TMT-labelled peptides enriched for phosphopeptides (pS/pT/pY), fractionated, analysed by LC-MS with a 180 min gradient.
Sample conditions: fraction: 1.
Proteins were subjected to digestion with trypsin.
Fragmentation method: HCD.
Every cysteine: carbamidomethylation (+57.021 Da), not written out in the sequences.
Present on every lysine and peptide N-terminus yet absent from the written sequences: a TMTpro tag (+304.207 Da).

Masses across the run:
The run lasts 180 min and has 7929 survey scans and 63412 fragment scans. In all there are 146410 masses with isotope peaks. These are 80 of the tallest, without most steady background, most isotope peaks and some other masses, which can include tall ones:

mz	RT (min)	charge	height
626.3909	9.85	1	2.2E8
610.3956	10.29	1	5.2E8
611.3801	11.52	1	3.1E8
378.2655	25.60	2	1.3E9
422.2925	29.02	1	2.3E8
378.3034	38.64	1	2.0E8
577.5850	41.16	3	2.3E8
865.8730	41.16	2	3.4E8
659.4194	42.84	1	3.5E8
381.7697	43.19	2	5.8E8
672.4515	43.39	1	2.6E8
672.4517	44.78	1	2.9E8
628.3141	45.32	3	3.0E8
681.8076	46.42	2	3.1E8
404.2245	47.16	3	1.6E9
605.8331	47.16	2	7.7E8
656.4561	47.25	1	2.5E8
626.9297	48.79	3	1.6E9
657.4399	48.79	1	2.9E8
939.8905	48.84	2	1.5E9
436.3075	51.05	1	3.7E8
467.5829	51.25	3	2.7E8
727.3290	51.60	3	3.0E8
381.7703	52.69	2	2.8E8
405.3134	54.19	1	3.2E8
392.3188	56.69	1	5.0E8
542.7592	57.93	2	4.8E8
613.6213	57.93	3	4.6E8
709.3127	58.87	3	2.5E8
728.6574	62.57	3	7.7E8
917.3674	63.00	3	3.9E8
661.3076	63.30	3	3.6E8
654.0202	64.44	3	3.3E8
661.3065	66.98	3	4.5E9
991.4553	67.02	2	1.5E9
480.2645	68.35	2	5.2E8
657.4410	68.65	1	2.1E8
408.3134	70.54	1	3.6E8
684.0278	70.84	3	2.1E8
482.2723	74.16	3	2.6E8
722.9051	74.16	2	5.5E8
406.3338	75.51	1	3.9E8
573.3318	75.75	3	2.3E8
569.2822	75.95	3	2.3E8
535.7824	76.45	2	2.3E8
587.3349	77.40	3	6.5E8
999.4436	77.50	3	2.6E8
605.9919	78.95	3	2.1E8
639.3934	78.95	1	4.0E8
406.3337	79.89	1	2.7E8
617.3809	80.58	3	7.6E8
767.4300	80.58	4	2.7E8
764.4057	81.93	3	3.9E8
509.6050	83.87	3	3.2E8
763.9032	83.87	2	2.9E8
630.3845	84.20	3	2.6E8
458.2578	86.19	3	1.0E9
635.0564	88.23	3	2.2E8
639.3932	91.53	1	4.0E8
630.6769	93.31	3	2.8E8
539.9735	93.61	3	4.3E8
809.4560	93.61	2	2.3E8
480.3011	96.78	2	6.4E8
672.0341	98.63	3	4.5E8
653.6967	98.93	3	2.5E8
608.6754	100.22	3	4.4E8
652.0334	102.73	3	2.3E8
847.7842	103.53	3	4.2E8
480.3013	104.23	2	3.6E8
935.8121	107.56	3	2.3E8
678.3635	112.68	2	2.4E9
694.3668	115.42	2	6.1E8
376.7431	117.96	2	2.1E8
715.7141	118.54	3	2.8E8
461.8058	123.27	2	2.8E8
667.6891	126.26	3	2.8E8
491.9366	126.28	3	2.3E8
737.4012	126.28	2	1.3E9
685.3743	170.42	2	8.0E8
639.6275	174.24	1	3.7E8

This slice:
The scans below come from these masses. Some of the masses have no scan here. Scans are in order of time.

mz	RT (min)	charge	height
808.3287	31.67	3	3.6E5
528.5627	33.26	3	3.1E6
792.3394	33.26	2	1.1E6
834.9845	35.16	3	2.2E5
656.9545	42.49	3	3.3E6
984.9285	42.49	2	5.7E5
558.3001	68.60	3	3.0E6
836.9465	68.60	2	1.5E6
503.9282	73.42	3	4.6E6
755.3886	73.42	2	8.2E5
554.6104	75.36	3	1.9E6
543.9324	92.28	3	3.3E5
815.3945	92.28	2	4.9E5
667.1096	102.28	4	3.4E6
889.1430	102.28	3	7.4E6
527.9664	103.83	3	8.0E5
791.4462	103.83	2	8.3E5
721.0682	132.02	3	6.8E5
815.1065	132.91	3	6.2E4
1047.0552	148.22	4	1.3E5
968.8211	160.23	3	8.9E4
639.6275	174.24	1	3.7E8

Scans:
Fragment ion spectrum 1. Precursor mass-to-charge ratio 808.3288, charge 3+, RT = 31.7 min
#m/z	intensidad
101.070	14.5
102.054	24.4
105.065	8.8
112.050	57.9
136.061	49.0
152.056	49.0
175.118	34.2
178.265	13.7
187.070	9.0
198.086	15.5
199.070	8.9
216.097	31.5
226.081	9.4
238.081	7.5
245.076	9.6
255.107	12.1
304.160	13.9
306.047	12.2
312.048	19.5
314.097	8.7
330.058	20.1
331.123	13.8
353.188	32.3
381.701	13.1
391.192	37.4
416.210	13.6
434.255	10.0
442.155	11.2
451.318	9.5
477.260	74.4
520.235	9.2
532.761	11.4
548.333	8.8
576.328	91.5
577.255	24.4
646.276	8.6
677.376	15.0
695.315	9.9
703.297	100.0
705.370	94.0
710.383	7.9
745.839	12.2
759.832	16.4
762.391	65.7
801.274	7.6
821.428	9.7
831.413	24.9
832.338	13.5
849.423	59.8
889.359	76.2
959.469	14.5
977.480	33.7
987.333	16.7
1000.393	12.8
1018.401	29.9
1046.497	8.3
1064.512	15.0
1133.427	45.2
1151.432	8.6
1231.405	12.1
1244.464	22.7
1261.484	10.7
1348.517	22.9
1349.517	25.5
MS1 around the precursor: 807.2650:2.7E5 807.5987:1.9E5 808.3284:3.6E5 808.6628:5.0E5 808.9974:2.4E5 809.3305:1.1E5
Marked peaks: {"immonium Q": 101.070, "immonium E": 102.054, "y1+": 175.118, "internal EG": 187.070, "internal SQ-H2O": 198.086, "internal SQ": 216.097, "internal DE": 245.076, "y2+": 304.160, "internal SQD": 331.123, "y3+": 391.192, "b2+": 477.260, "y4+": 520.235, "a3+": 548.333, "b3+": 576.328, "y5+": 577.255, "y6-H3PO4+": 646.276, "a4+": 677.376, "y7-H3PO4+": 703.297, "b4+": 705.370, "b5+": 762.391, "y7+": 801.274, "a6+": 821.428, "b6-H2O+": 831.413, "y8-H3PO4+": 832.338, "b6+": 849.423, "y9-H3PO4+": 889.359, "b7-H2O+": 959.469, "b7+": 977.480, "y9+": 987.333, "y10-H3PO4+": 1018.401, "b8-H2O+": 1046.497, "b8+": 1064.512, "y11-H3PO4+": 1133.427, "y11+": 1231.405, "y12-H3PO4+": 1261.484, "y13-H3PO4+": 1348.517, "y13-H3PO4+ 13C": 1349.517}
Sequence: GDVEGSQSQDEGEGS[Phospho]GESER
P(correct): 99%

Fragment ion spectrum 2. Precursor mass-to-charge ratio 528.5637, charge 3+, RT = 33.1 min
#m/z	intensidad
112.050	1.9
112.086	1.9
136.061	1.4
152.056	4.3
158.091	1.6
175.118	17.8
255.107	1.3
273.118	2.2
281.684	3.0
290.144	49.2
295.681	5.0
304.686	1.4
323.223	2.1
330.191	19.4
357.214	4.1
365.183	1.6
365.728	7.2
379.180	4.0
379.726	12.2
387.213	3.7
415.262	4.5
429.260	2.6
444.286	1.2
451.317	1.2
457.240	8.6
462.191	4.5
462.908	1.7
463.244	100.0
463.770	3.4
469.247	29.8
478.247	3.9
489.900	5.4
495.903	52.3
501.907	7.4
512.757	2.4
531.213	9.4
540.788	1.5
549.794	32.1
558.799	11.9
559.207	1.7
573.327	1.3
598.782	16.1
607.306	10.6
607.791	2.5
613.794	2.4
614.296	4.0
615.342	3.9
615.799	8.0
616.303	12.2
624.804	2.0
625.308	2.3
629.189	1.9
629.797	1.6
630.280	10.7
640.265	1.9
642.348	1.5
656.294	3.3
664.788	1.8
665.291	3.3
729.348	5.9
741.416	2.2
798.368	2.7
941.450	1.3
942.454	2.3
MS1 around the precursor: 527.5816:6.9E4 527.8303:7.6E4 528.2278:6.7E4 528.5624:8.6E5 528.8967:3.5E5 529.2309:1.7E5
Marked peaks: {"immonium R-NH3": 112.086, "y1-NH3+": 158.091, "y1+": 175.118, "y2-NH3+": 273.118, "y2+": 290.144, "b2++": 295.681, "b3-H3PO4++": 330.191, "b3++": 379.180, "b4-H3PO4++": 379.726, "b5-H3PO4++": 429.260, "y4+": 462.191, "b5-H2O++": 469.247, "b5++": 478.247, "p-H3PO4+++": 495.903, "b6-H3PO4++": 512.757, "y5-H3PO4+": 531.213, "b2-NH3+": 573.327, "b8-H3PO4++": 598.782, "y5+": 629.189, "y6-H3PO4+": 630.280, "b9-H3PO4++": 656.294}
Sequence: RES[Phospho]VVS[Phospho]GDDR
P(correct): 99%

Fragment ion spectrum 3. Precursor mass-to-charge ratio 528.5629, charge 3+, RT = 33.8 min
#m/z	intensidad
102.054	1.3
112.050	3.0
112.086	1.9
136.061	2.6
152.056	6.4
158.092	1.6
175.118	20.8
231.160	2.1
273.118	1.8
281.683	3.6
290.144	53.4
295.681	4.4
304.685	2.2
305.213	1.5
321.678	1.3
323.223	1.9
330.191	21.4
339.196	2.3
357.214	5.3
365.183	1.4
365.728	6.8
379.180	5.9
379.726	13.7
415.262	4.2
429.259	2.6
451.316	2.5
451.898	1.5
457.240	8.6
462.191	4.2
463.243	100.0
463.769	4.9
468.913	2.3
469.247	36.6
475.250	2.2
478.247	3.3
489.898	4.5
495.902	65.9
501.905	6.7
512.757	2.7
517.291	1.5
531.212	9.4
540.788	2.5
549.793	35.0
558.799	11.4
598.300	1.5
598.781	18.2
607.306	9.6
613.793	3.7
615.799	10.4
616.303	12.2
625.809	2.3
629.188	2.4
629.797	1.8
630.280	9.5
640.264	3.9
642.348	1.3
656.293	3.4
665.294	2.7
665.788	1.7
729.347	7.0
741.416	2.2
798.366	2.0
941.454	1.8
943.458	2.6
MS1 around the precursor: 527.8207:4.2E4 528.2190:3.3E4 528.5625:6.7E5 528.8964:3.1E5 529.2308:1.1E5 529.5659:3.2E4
Same precursor as scan 2. The peaks in common include that scan's b2++, b3++, b5++, y1+, y2+, y4+ and y5+.
Marked peaks: {"immonium E": 102.054, "immonium R-NH3": 112.086, "y1-NH3+": 158.092, "y1+": 175.118, "b1++": 231.160, "y2-NH3+": 273.118, "y2+": 290.144, "b2++": 295.681, "intact tag": 305.213, "b3-H3PO4++": 330.191, "b3++": 379.180, "b4-H3PO4++": 379.726, "b5-H3PO4++": 429.259, "y4+": 462.191, "b5-H2O++": 469.247, "b5++": 478.247, "p-H3PO4+++": 495.902, "b6-H3PO4++": 512.757, "y5-H3PO4+": 531.212, "b8-H3PO4++": 598.781, "y5+": 629.188, "y6-H3PO4+": 630.280, "b9-H3PO4++": 656.293}
Sequence: RES[Phospho]VVS[Phospho]GDDR
P(correct): 99%

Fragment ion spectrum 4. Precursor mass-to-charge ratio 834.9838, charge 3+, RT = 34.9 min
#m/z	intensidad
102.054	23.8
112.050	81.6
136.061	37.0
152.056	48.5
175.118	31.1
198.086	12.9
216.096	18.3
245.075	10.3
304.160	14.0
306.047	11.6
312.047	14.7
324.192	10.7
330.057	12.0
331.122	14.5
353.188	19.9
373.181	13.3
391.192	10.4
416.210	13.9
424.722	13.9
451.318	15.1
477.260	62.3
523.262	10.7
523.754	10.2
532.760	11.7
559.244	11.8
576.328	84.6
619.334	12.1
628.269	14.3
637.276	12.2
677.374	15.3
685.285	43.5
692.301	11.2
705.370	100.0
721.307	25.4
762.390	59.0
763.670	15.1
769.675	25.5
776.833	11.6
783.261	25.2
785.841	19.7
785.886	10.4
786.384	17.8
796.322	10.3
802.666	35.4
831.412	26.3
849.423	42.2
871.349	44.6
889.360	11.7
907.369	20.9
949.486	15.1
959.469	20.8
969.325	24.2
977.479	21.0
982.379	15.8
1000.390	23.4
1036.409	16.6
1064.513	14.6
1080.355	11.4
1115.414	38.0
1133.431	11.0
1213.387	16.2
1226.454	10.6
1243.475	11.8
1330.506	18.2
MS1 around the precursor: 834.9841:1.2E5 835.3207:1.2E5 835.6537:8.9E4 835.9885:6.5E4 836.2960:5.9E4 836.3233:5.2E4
Against scan 1, the neutral mass is about 79.96 Da heavier. Recurring here: scan 1's b3+, b4+, b5+, b6+, b7+, b8+, y1+ and y2+.
Marked peaks: {"immonium E": 102.054, "y1+": 175.118, "y2+": 304.160, "internal SQD": 331.122, "y3-H3PO4+": 373.181, "b2+": 477.260, "y5-H3PO4+": 559.244, "b3+": 576.328, "a4+": 677.374, "b4+": 705.370, "b5+": 762.390, "y7-H3PO4+": 783.261, "b6-H2O+": 831.412, "b6+": 849.423, "a7+": 949.486, "b7-H2O+": 959.469, "y9-H3PO4+": 969.325, "b7+": 977.479, "b8+": 1064.513, "y11-H3PO4+": 1213.387}
Sequence: GDVEGSQSQDEGEGS[Phospho]GES[Phospho]ER
P(correct): 95%

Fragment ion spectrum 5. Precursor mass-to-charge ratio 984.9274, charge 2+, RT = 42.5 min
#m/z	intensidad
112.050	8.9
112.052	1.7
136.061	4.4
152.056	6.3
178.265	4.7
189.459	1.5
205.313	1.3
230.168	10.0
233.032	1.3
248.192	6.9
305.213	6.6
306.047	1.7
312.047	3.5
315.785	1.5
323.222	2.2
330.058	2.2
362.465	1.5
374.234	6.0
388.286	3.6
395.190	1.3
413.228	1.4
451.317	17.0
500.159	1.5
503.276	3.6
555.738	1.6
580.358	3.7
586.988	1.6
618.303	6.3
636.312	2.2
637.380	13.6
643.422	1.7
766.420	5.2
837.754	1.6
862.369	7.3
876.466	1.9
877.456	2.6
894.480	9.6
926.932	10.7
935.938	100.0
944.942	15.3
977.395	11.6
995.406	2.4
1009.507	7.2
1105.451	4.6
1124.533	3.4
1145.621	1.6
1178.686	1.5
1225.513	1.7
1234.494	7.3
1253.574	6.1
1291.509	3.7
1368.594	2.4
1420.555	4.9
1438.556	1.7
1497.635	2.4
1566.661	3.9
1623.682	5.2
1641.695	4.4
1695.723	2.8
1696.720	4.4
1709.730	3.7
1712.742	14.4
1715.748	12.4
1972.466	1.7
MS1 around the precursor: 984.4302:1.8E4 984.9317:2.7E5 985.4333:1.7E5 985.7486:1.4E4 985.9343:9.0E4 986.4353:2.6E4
Marked peaks: {"intact tag": 305.213, "y1+": 451.317, "b2-H3PO4+": 503.276, "y2+": 580.358, "b3-H3PO4+": 618.303, "y3+": 637.380, "y4+": 766.420, "b5-H3PO4+": 862.369, "y5-H2O+": 876.466, "y5-NH3+": 877.456, "y5+": 894.480, "p-H3PO4++": 935.938, "b6-H3PO4+": 977.395, "y6+": 1009.507, "b7-H3PO4+": 1105.451, "y7+": 1124.533, "b8-H3PO4+": 1234.494, "y8+": 1253.574, "b9-H3PO4+": 1291.509, "y9+": 1368.594, "b10-H3PO4+": 1420.555, "y10+": 1497.635}
Sequence: S[Phospho]EDEDDQEGEK
P(correct): 99%

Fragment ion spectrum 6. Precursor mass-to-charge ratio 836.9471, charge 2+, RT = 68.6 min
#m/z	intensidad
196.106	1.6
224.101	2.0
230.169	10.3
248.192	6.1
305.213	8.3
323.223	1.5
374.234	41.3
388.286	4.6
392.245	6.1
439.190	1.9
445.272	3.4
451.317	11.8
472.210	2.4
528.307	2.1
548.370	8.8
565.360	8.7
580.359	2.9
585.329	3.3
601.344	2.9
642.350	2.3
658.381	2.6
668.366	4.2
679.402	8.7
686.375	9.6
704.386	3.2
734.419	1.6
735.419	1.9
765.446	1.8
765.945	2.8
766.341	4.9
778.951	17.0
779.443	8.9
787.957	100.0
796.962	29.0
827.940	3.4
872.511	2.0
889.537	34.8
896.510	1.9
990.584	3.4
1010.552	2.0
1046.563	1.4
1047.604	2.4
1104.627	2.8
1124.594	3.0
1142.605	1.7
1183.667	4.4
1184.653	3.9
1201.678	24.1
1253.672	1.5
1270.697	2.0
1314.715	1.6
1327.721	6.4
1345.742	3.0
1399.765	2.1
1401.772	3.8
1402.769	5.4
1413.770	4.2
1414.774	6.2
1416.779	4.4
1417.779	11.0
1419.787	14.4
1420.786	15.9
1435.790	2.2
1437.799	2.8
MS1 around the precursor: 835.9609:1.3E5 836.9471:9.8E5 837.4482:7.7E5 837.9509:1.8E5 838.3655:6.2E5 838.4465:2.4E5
Marked peaks: {"intact tag": 305.213, "y5++": 445.272, "y1+": 451.317, "b1+": 472.210, "b3-H3PO4+": 528.307, "y2+": 565.360, "b4-H3PO4+": 585.329, "y9++": 601.344, "y3+": 679.402, "b5-H3PO4+": 686.375, "b5-H2O+": 766.341, "p-H3PO4++": 787.957, "p-H2O++": 827.940, "y5-NH3+": 872.511, "y5+": 889.537, "b7-H3PO4+": 896.510, "y6+": 990.584, "b8-H3PO4+": 1010.552, "y7+": 1047.604, "y8+": 1104.627, "b9-H3PO4+": 1124.594, "y9-H2O+": 1183.667, "y9-NH3+": 1184.653, "y9+": 1201.678}
Sequence: S[Phospho]PGGTPLNNK
P(correct): 99%

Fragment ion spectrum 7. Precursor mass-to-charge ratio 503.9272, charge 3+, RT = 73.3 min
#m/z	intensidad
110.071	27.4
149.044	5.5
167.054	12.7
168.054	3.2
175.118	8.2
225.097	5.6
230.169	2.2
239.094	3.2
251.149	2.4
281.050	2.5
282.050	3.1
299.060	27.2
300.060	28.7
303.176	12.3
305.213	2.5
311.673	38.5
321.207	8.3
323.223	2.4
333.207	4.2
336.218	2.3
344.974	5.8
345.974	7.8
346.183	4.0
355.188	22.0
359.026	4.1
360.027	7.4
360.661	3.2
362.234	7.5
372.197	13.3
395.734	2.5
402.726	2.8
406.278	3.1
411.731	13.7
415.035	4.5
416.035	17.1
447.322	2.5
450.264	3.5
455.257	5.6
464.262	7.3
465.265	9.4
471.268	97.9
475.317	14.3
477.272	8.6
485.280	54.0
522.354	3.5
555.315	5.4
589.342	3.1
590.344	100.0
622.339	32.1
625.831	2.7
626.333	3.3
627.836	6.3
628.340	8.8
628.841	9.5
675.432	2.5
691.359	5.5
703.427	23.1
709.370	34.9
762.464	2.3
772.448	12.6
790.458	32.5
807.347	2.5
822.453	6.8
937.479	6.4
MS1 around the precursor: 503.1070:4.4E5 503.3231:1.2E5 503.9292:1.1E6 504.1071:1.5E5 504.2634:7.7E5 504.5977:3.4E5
Marked peaks: {"immonium H": 110.071, "y1+": 175.118, "internal SH": 225.097, "internal HI": 251.149, "y2+": 303.176, "intact tag": 305.213, "y5-H3PO4++": 311.673, "y6-H3PO4++": 355.188, "y5++": 360.661, "b1+": 362.234, "y3-H3PO4+": 372.197, "y7-H3PO4++": 411.731, "a2+": 447.322, "b6-H2O++": 455.257, "b6++": 464.262, "p-H3PO4+++": 471.268, "b2+": 475.317, "y4-H3PO4+": 485.280, "b8-H3PO4++": 555.315, "b3+": 590.344, "y5-H3PO4+": 622.339, "a4+": 675.432, "b4+": 703.427, "y6-H3PO4+": 709.370, "a5+": 762.464, "b5-H2O+": 772.448, "b5+": 790.458, "y6+": 807.347, "y7-H3PO4+": 822.453, "y8-H3PO4+": 937.479}
Sequence: GLDISHIS[Phospho]QR
P(correct): 99%

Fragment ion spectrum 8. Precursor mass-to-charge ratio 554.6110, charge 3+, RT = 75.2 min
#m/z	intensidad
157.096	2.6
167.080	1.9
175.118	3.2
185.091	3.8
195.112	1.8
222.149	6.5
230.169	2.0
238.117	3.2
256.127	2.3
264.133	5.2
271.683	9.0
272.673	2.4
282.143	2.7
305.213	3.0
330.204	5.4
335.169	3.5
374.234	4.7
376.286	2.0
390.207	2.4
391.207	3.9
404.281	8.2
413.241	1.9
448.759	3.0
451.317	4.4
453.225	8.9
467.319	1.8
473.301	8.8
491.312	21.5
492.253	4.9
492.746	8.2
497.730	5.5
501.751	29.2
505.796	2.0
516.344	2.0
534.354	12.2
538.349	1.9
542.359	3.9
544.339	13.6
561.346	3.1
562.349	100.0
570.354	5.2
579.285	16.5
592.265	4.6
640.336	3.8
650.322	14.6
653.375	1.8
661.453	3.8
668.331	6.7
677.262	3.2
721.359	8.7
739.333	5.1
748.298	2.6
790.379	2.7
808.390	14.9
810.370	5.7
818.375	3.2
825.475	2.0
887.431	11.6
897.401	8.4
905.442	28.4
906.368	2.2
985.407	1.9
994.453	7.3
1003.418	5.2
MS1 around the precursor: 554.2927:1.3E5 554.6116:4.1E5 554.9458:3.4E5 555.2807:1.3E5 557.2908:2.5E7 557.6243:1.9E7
Marked peaks: {"internal PS-CO": 157.096, "internal PS-H2O": 167.080, "y1+": 175.118, "internal PS": 185.091, "internal PP": 195.112, "internal SAP-H2O": 238.117, "internal SAP": 256.127, "internal PPS-H2O": 264.133, "internal PPS": 282.143, "intact tag": 305.213, "a1+": 376.286, "y3-H3PO4+": 391.207, "b1+": 404.281, "y9-H3PO4++": 453.225, "b2-H2O+": 473.301, "b2+": 491.312, "y4-H3PO4+": 492.253, "y10-H3PO4++": 501.751, "a3+": 534.354, "b3-H2O+": 544.339, "b3+": 562.349, "y5-H3PO4+": 579.285, "y6-H3PO4+": 650.322, "y5+": 677.262, "y7-H3PO4+": 721.359, "y6+": 748.298, "y8-H3PO4+": 808.390, "b6-H2O+": 825.475, "y9-H3PO4+": 905.442, "y8+": 906.368, "y9-H2O+": 985.407, "y9+": 1003.418}
Sequence: VSAPPSAASTFS[Phospho]R
P(correct): 80%
Competing matches: VSAPPSAAST[Phospho]FSR 15%
The peaks do not settle the modification site.

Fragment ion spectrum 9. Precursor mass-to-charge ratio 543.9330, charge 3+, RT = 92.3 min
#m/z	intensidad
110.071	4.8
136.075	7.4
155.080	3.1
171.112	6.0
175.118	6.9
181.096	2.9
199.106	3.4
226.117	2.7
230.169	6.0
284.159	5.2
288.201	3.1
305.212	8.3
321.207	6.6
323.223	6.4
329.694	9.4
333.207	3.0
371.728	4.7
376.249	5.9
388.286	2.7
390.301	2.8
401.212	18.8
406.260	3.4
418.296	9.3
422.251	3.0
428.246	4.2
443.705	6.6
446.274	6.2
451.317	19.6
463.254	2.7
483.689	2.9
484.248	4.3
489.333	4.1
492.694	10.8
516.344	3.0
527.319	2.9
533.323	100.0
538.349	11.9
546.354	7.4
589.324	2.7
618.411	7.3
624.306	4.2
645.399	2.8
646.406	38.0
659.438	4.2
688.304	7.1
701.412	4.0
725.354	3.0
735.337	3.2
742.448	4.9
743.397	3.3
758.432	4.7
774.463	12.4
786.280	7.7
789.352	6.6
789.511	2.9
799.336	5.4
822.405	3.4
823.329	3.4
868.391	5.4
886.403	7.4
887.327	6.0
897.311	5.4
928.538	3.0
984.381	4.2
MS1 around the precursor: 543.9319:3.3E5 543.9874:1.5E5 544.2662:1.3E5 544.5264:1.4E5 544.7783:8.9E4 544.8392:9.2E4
Marked peaks: {"internal PT-CO": 171.112, "y1+": 175.118, "internal PT-H2O": 181.096, "internal PT": 199.106, "intact tag": 305.212, "a1+": 390.301, "y3+": 401.212, "b1+": 418.296, "y8-H3PO4++": 443.705, "y8-H2O++": 483.689, "y4-H3PO4+": 484.248, "y8++": 492.694, "b2+": 533.323, "a3+": 618.411, "b3+": 646.406, "y6-H3PO4+": 688.304, "y6+": 786.280, "y7-H3PO4+": 789.352, "y7-CH4SO+": 823.329, "y8-H3PO4+": 886.403, "y7+": 887.327, "y8+": 984.381}
Sequence: LDIPTGM[Oxidation]T[Phospho]PER
P(correct): 99%

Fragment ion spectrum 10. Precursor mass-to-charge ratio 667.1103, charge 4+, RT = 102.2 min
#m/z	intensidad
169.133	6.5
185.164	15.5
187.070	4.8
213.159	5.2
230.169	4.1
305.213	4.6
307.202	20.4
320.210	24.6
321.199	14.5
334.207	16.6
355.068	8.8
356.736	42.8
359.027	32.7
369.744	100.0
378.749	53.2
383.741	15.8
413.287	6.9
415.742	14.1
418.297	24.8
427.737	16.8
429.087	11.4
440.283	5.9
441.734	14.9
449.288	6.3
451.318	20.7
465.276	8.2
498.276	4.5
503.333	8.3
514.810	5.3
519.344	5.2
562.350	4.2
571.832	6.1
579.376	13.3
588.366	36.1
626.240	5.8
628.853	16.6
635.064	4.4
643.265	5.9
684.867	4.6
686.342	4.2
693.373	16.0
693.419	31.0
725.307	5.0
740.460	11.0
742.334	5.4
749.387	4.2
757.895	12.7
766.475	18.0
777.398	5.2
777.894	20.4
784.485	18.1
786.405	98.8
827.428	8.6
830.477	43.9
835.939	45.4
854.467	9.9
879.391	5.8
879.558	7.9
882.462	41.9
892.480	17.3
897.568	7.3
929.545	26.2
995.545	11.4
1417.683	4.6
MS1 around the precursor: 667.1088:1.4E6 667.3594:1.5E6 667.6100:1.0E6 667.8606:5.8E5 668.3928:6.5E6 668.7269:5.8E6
Marked peaks: {"internal VL-CO": 185.164, "internal GE": 187.070, "internal VL": 213.159, "intact tag": 305.213, "y4++": 415.742, "b1+": 418.297, "y1+": 451.318, "y5++": 465.276, "y6++": 514.810, "b2+": 519.344, "y2-NH3+": 562.350, "y7++": 571.832, "y2+": 579.376, "b3-H3PO4+": 588.366, "y8++": 628.853, "y9-NH3++": 684.867, "b3+": 686.342, "y9++": 693.373, "y3+": 693.419, "y10-NH3++": 749.387, "y10++": 757.895, "y11-H2O++": 777.398, "y11-NH3++": 777.894, "b5-H3PO4+": 784.485, "y11++": 786.405, "y12-NH3++": 827.428, "y4+": 830.477, "y12++": 835.939, "a5+": 854.467, "b5+": 882.462, "y13++": 892.480, "b6-H3PO4+": 897.568, "y5+": 929.545, "b6+": 995.545}
Sequence: ITS[Phospho]PVLVGEENNVVHNQK
P(correct): 98%

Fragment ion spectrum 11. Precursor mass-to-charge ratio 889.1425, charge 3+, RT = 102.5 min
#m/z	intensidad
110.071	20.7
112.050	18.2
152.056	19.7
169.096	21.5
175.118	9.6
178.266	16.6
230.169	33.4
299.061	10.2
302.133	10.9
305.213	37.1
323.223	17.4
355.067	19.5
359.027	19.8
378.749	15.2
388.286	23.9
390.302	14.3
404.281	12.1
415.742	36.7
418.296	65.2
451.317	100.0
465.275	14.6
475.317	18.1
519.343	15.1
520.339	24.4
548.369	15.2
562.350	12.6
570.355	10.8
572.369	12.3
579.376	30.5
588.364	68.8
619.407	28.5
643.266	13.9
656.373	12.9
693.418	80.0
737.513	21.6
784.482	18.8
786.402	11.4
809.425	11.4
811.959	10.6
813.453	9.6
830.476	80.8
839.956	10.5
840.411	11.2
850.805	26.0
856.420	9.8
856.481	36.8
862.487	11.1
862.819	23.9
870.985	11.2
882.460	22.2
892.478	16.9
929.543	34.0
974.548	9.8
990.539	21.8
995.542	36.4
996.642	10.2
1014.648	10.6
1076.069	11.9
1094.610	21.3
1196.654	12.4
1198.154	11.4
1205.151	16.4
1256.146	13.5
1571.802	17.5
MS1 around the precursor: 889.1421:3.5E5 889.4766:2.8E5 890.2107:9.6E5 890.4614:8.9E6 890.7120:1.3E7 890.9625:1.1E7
The same neutral mass as scan 10, at another charge and at about the same time. The peaks in common include scan 10's y2+, y3+, y4+, y4++, y5+, y5++, y11++ and y13++.
Marked peaks: {"immonium H": 110.071, "intact tag": 305.213, "a1+": 390.302, "y4++": 415.742, "b1+": 418.296, "y1+": 451.317, "y5++": 465.275, "b2+": 519.343, "y2-NH3+": 562.350, "y2+": 579.376, "b3-H3PO4+": 588.364, "y3+": 693.418, "b5-H3PO4+": 784.482, "y11++": 786.402, "y4-NH3+": 813.453, "y4+": 830.476, "p-H3PO4+++": 856.481, "b5+": 882.460, "y13++": 892.478, "y5+": 929.543, "y15++": 990.539, "b6+": 995.542, "b7-H3PO4+": 996.642, "b7+": 1094.610, "y11+": 1571.802}
Sequence: ITS[Phospho]PVLVGEENNVVHNQK
P(correct): 99%

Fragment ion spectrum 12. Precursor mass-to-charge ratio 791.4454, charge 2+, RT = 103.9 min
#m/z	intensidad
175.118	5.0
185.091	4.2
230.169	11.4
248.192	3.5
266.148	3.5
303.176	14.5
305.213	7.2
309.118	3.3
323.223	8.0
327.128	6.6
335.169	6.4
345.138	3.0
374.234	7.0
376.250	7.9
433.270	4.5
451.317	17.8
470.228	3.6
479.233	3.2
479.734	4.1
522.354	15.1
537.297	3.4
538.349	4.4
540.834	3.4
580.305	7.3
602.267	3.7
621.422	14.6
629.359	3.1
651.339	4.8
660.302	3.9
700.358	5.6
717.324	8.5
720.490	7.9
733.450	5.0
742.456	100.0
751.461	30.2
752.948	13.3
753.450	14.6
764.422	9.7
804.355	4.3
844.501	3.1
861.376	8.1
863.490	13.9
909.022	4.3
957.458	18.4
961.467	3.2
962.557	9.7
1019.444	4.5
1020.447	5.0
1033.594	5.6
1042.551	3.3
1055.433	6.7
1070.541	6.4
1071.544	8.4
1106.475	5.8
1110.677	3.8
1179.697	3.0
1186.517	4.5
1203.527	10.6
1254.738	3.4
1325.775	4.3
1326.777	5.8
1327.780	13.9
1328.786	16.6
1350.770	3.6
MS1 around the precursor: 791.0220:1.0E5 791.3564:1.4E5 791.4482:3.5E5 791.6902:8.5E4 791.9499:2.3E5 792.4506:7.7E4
Marked peaks: {"intact tag": 305.213, "y1+": 451.317, "y2+": 522.354, "b2-H3PO4+": 537.297, "y3+": 621.422, "b3-H3PO4+": 651.339, "y4+": 720.490, "p-H3PO4++": 742.456, "b4-H3PO4+": 764.422, "b5-H3PO4+": 863.490, "b5+": 961.467, "b6-H3PO4+": 962.557, "b7-H3PO4+": 1033.594, "y7+": 1110.677}
Sequence: S[Phospho]YNLVVAK
P(correct): 99%

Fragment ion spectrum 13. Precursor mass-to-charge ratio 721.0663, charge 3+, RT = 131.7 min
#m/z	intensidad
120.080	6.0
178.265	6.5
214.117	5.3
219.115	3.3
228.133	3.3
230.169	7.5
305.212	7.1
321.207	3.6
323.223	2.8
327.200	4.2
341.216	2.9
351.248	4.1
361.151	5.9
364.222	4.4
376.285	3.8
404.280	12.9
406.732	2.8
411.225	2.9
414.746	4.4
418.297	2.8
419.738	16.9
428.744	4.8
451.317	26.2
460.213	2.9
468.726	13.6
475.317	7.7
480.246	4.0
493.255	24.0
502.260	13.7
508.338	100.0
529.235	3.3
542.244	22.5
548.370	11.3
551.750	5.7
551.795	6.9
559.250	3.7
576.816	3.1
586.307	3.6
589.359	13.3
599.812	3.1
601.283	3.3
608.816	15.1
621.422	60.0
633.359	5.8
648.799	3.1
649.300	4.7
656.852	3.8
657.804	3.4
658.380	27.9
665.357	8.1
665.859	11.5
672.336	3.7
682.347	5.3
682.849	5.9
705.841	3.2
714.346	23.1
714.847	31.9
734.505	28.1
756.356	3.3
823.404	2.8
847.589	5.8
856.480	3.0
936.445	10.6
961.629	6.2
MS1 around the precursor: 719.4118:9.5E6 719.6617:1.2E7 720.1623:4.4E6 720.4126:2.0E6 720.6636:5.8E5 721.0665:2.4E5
Marked peaks: {"internal VN": 214.117, "internal NL": 228.133, "intact tag": 305.212, "internal VNL": 327.200, "internal NLL": 341.216, "internal M[Oxidation]VN": 361.151, "a1+": 376.285, "b1+": 404.280, "y1+": 451.317, "b2+": 475.317, "y2+": 508.338, "internal PTM[Oxidation]VN": 559.250, "b3+": 589.359, "y3+": 621.422, "b4-H3PO4+": 658.380, "internal PTM[Oxidation]VNL": 672.336, "y4+": 734.505, "b4+": 756.356, "y5+": 847.589, "b6-H3PO4+": 856.480, "b6-H2O+": 936.445, "y6+": 961.629}
Sequence: VANS[Phospho]PTM[Oxidation]VNLLLGK
P(correct): 99%

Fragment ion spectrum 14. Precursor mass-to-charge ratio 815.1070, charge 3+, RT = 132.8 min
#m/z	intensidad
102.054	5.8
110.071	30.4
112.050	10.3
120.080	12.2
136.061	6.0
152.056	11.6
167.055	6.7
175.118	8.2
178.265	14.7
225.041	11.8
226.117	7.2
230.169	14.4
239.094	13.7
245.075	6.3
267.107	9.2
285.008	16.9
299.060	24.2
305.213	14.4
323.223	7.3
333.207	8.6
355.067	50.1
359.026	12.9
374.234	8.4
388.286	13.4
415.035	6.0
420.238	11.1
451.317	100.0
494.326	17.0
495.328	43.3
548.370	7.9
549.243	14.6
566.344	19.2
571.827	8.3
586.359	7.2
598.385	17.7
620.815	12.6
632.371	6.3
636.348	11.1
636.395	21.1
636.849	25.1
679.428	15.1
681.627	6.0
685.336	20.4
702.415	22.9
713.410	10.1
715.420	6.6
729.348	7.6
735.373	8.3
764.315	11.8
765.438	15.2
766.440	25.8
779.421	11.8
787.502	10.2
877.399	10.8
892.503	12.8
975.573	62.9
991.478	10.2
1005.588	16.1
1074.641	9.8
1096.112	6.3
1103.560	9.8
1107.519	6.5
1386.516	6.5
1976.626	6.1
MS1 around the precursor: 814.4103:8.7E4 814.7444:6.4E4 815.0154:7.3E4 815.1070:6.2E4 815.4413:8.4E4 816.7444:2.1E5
Marked peaks: {"immonium E": 102.054, "immonium H": 110.071, "intact tag": 305.213, "y1+": 451.317, "b7-H3PO4++": 571.827, "b7++": 620.815, "b8-H3PO4++": 636.348, "y3+": 636.395, "b8++": 685.336, "b3+": 764.315, "y4+": 765.438, "b4-H3PO4+": 779.421, "b4+": 877.399, "b5-H3PO4+": 892.503, "y6+": 975.573, "b6-H3PO4+": 1005.588, "y7+": 1074.641, "b6+": 1103.560}
Sequence: S[Phospho]YEILLHEVPIEGQK
P(correct): 98%

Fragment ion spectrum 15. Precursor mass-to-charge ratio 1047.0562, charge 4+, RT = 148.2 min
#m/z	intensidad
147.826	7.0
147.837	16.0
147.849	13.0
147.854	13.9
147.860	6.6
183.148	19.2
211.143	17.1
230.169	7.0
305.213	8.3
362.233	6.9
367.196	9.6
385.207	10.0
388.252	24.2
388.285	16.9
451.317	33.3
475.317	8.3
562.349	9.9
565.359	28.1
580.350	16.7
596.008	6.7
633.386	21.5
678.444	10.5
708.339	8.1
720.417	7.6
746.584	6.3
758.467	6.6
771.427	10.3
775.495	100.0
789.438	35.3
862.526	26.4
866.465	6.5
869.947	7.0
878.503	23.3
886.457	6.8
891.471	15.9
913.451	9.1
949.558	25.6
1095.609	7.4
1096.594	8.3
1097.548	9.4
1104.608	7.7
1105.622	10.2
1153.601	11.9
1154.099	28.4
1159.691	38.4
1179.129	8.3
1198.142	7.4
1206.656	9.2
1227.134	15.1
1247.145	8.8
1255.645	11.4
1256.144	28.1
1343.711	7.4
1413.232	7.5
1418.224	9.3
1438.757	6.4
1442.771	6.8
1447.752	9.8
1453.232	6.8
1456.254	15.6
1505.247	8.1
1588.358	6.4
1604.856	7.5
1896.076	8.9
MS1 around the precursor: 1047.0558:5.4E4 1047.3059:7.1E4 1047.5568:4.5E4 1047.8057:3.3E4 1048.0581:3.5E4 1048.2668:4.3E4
Marked peaks: {"internal PL-CO": 183.148, "internal PL": 211.143, "intact tag": 305.213, "b1+": 362.233, "internal SSPL": 385.207, "y4++": 388.252, "y1+": 451.317, "b2+": 475.317, "b3+": 562.349, "y2+": 565.359, "y8++": 580.350, "b4+": 633.386, "y3+": 678.444, "b5+": 720.417, "y4-NH3+": 758.467, "y4+": 775.495, "b6-H3PO4+": 789.438, "y5+": 862.526, "b14++": 891.471, "y6+": 949.558, "b8+": 1097.548, "b20-H3PO4++": 1104.608, "b20++": 1153.601, "y21++": 1154.099, "y8+": 1159.691, "b22-H3PO4++": 1206.656, "b21++": 1227.134, "b22++": 1255.645, "b22++ 13C": 1256.144, "b28-NH3++": 1505.247}
Sequence: GISASS[Phospho]PLQTSIVRPAGLADFGPSSASSPLSSPLNK
P(correct): 95%

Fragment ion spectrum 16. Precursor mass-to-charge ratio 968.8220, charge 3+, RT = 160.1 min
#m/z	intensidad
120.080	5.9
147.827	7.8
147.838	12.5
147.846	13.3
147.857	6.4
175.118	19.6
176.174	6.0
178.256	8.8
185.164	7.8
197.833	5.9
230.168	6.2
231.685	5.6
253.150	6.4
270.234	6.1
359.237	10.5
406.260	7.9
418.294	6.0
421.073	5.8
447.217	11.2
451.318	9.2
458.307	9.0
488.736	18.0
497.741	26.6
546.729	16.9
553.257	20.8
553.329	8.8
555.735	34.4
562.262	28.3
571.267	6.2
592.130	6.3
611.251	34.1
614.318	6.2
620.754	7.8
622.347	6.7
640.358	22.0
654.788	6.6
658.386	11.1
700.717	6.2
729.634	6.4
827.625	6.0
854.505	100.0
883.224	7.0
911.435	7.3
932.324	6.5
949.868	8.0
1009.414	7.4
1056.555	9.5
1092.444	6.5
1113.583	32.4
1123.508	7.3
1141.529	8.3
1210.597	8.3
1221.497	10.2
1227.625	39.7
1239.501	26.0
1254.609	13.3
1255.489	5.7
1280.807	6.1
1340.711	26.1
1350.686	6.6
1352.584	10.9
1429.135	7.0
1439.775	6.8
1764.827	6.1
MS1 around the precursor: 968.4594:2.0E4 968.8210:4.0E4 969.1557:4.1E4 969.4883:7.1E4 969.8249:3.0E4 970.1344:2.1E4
Marked peaks: {"immonium F": 120.080, "y1+": 175.118, "y3+": 359.237, "b1+": 406.260, "y4+": 458.307, "b2+": 553.329, "y12++": 614.318, "b3-H2O+": 622.347, "b3+": 640.358, "y6+": 658.386, "y8+": 854.505, "b6-H3PO4+": 911.435, "b6+": 1009.414, "y10+": 1056.555, "b7-H2O+": 1092.444, "y11+": 1113.583, "b8-H3PO4+": 1141.529, "y12-NH3+": 1210.597, "b8-H2O+": 1221.497, "y12+": 1227.625, "b8+": 1239.501, "b9-H3PO4+": 1254.609, "y13+": 1340.711, "b9+": 1352.584, "y14+": 1439.775}
Sequence: TFSS[Phospho]SDTELLVLNGSDPVAEVAIR
P(correct): 65%
Competing matches: TFSSS[Phospho]DTELLVLNGSDPVAEVAIR 30%
The peaks do not settle the modification site.

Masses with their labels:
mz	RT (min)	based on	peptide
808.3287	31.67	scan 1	GDVEGSQSQDEGEGS[Phospho]GESER
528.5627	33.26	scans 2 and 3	RES[Phospho]VVS[Phospho]GDDR
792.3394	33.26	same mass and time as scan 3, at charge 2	RES[Phospho]VVS[Phospho]GDDR
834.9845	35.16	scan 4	GDVEGSQSQDEGEGS[Phospho]GES[Phospho]ER
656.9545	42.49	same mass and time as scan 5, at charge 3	S[Phospho]EDEDDQEGEK
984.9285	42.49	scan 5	S[Phospho]EDEDDQEGEK
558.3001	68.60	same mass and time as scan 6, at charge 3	S[Phospho]PGGTPLNNK
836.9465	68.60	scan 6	S[Phospho]PGGTPLNNK
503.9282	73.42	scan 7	GLDISHIS[Phospho]QR
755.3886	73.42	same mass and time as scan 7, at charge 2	GLDISHIS[Phospho]QR
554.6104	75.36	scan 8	VSAPPSAASTFS[Phospho]R (site uncertain)
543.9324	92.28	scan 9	LDIPTGM[Oxidation]T[Phospho]PER
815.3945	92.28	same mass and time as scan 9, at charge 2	LDIPTGM[Oxidation]T[Phospho]PER
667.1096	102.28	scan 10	ITS[Phospho]PVLVGEENNVVHNQK
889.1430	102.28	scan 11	ITS[Phospho]PVLVGEENNVVHNQK
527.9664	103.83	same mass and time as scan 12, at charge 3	S[Phospho]YNLVVAK
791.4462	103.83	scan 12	S[Phospho]YNLVVAK
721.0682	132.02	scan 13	VANS[Phospho]PTM[Oxidation]VNLLLGK
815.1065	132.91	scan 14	S[Phospho]YEILLHEVPIEGQK
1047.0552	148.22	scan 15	GISASS[Phospho]PLQTSIVRPAGLADFGPSSASSPLSSPLNK
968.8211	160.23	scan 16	TFSS[Phospho]SDTELLVLNGSDPVAEVAIR (site uncertain)
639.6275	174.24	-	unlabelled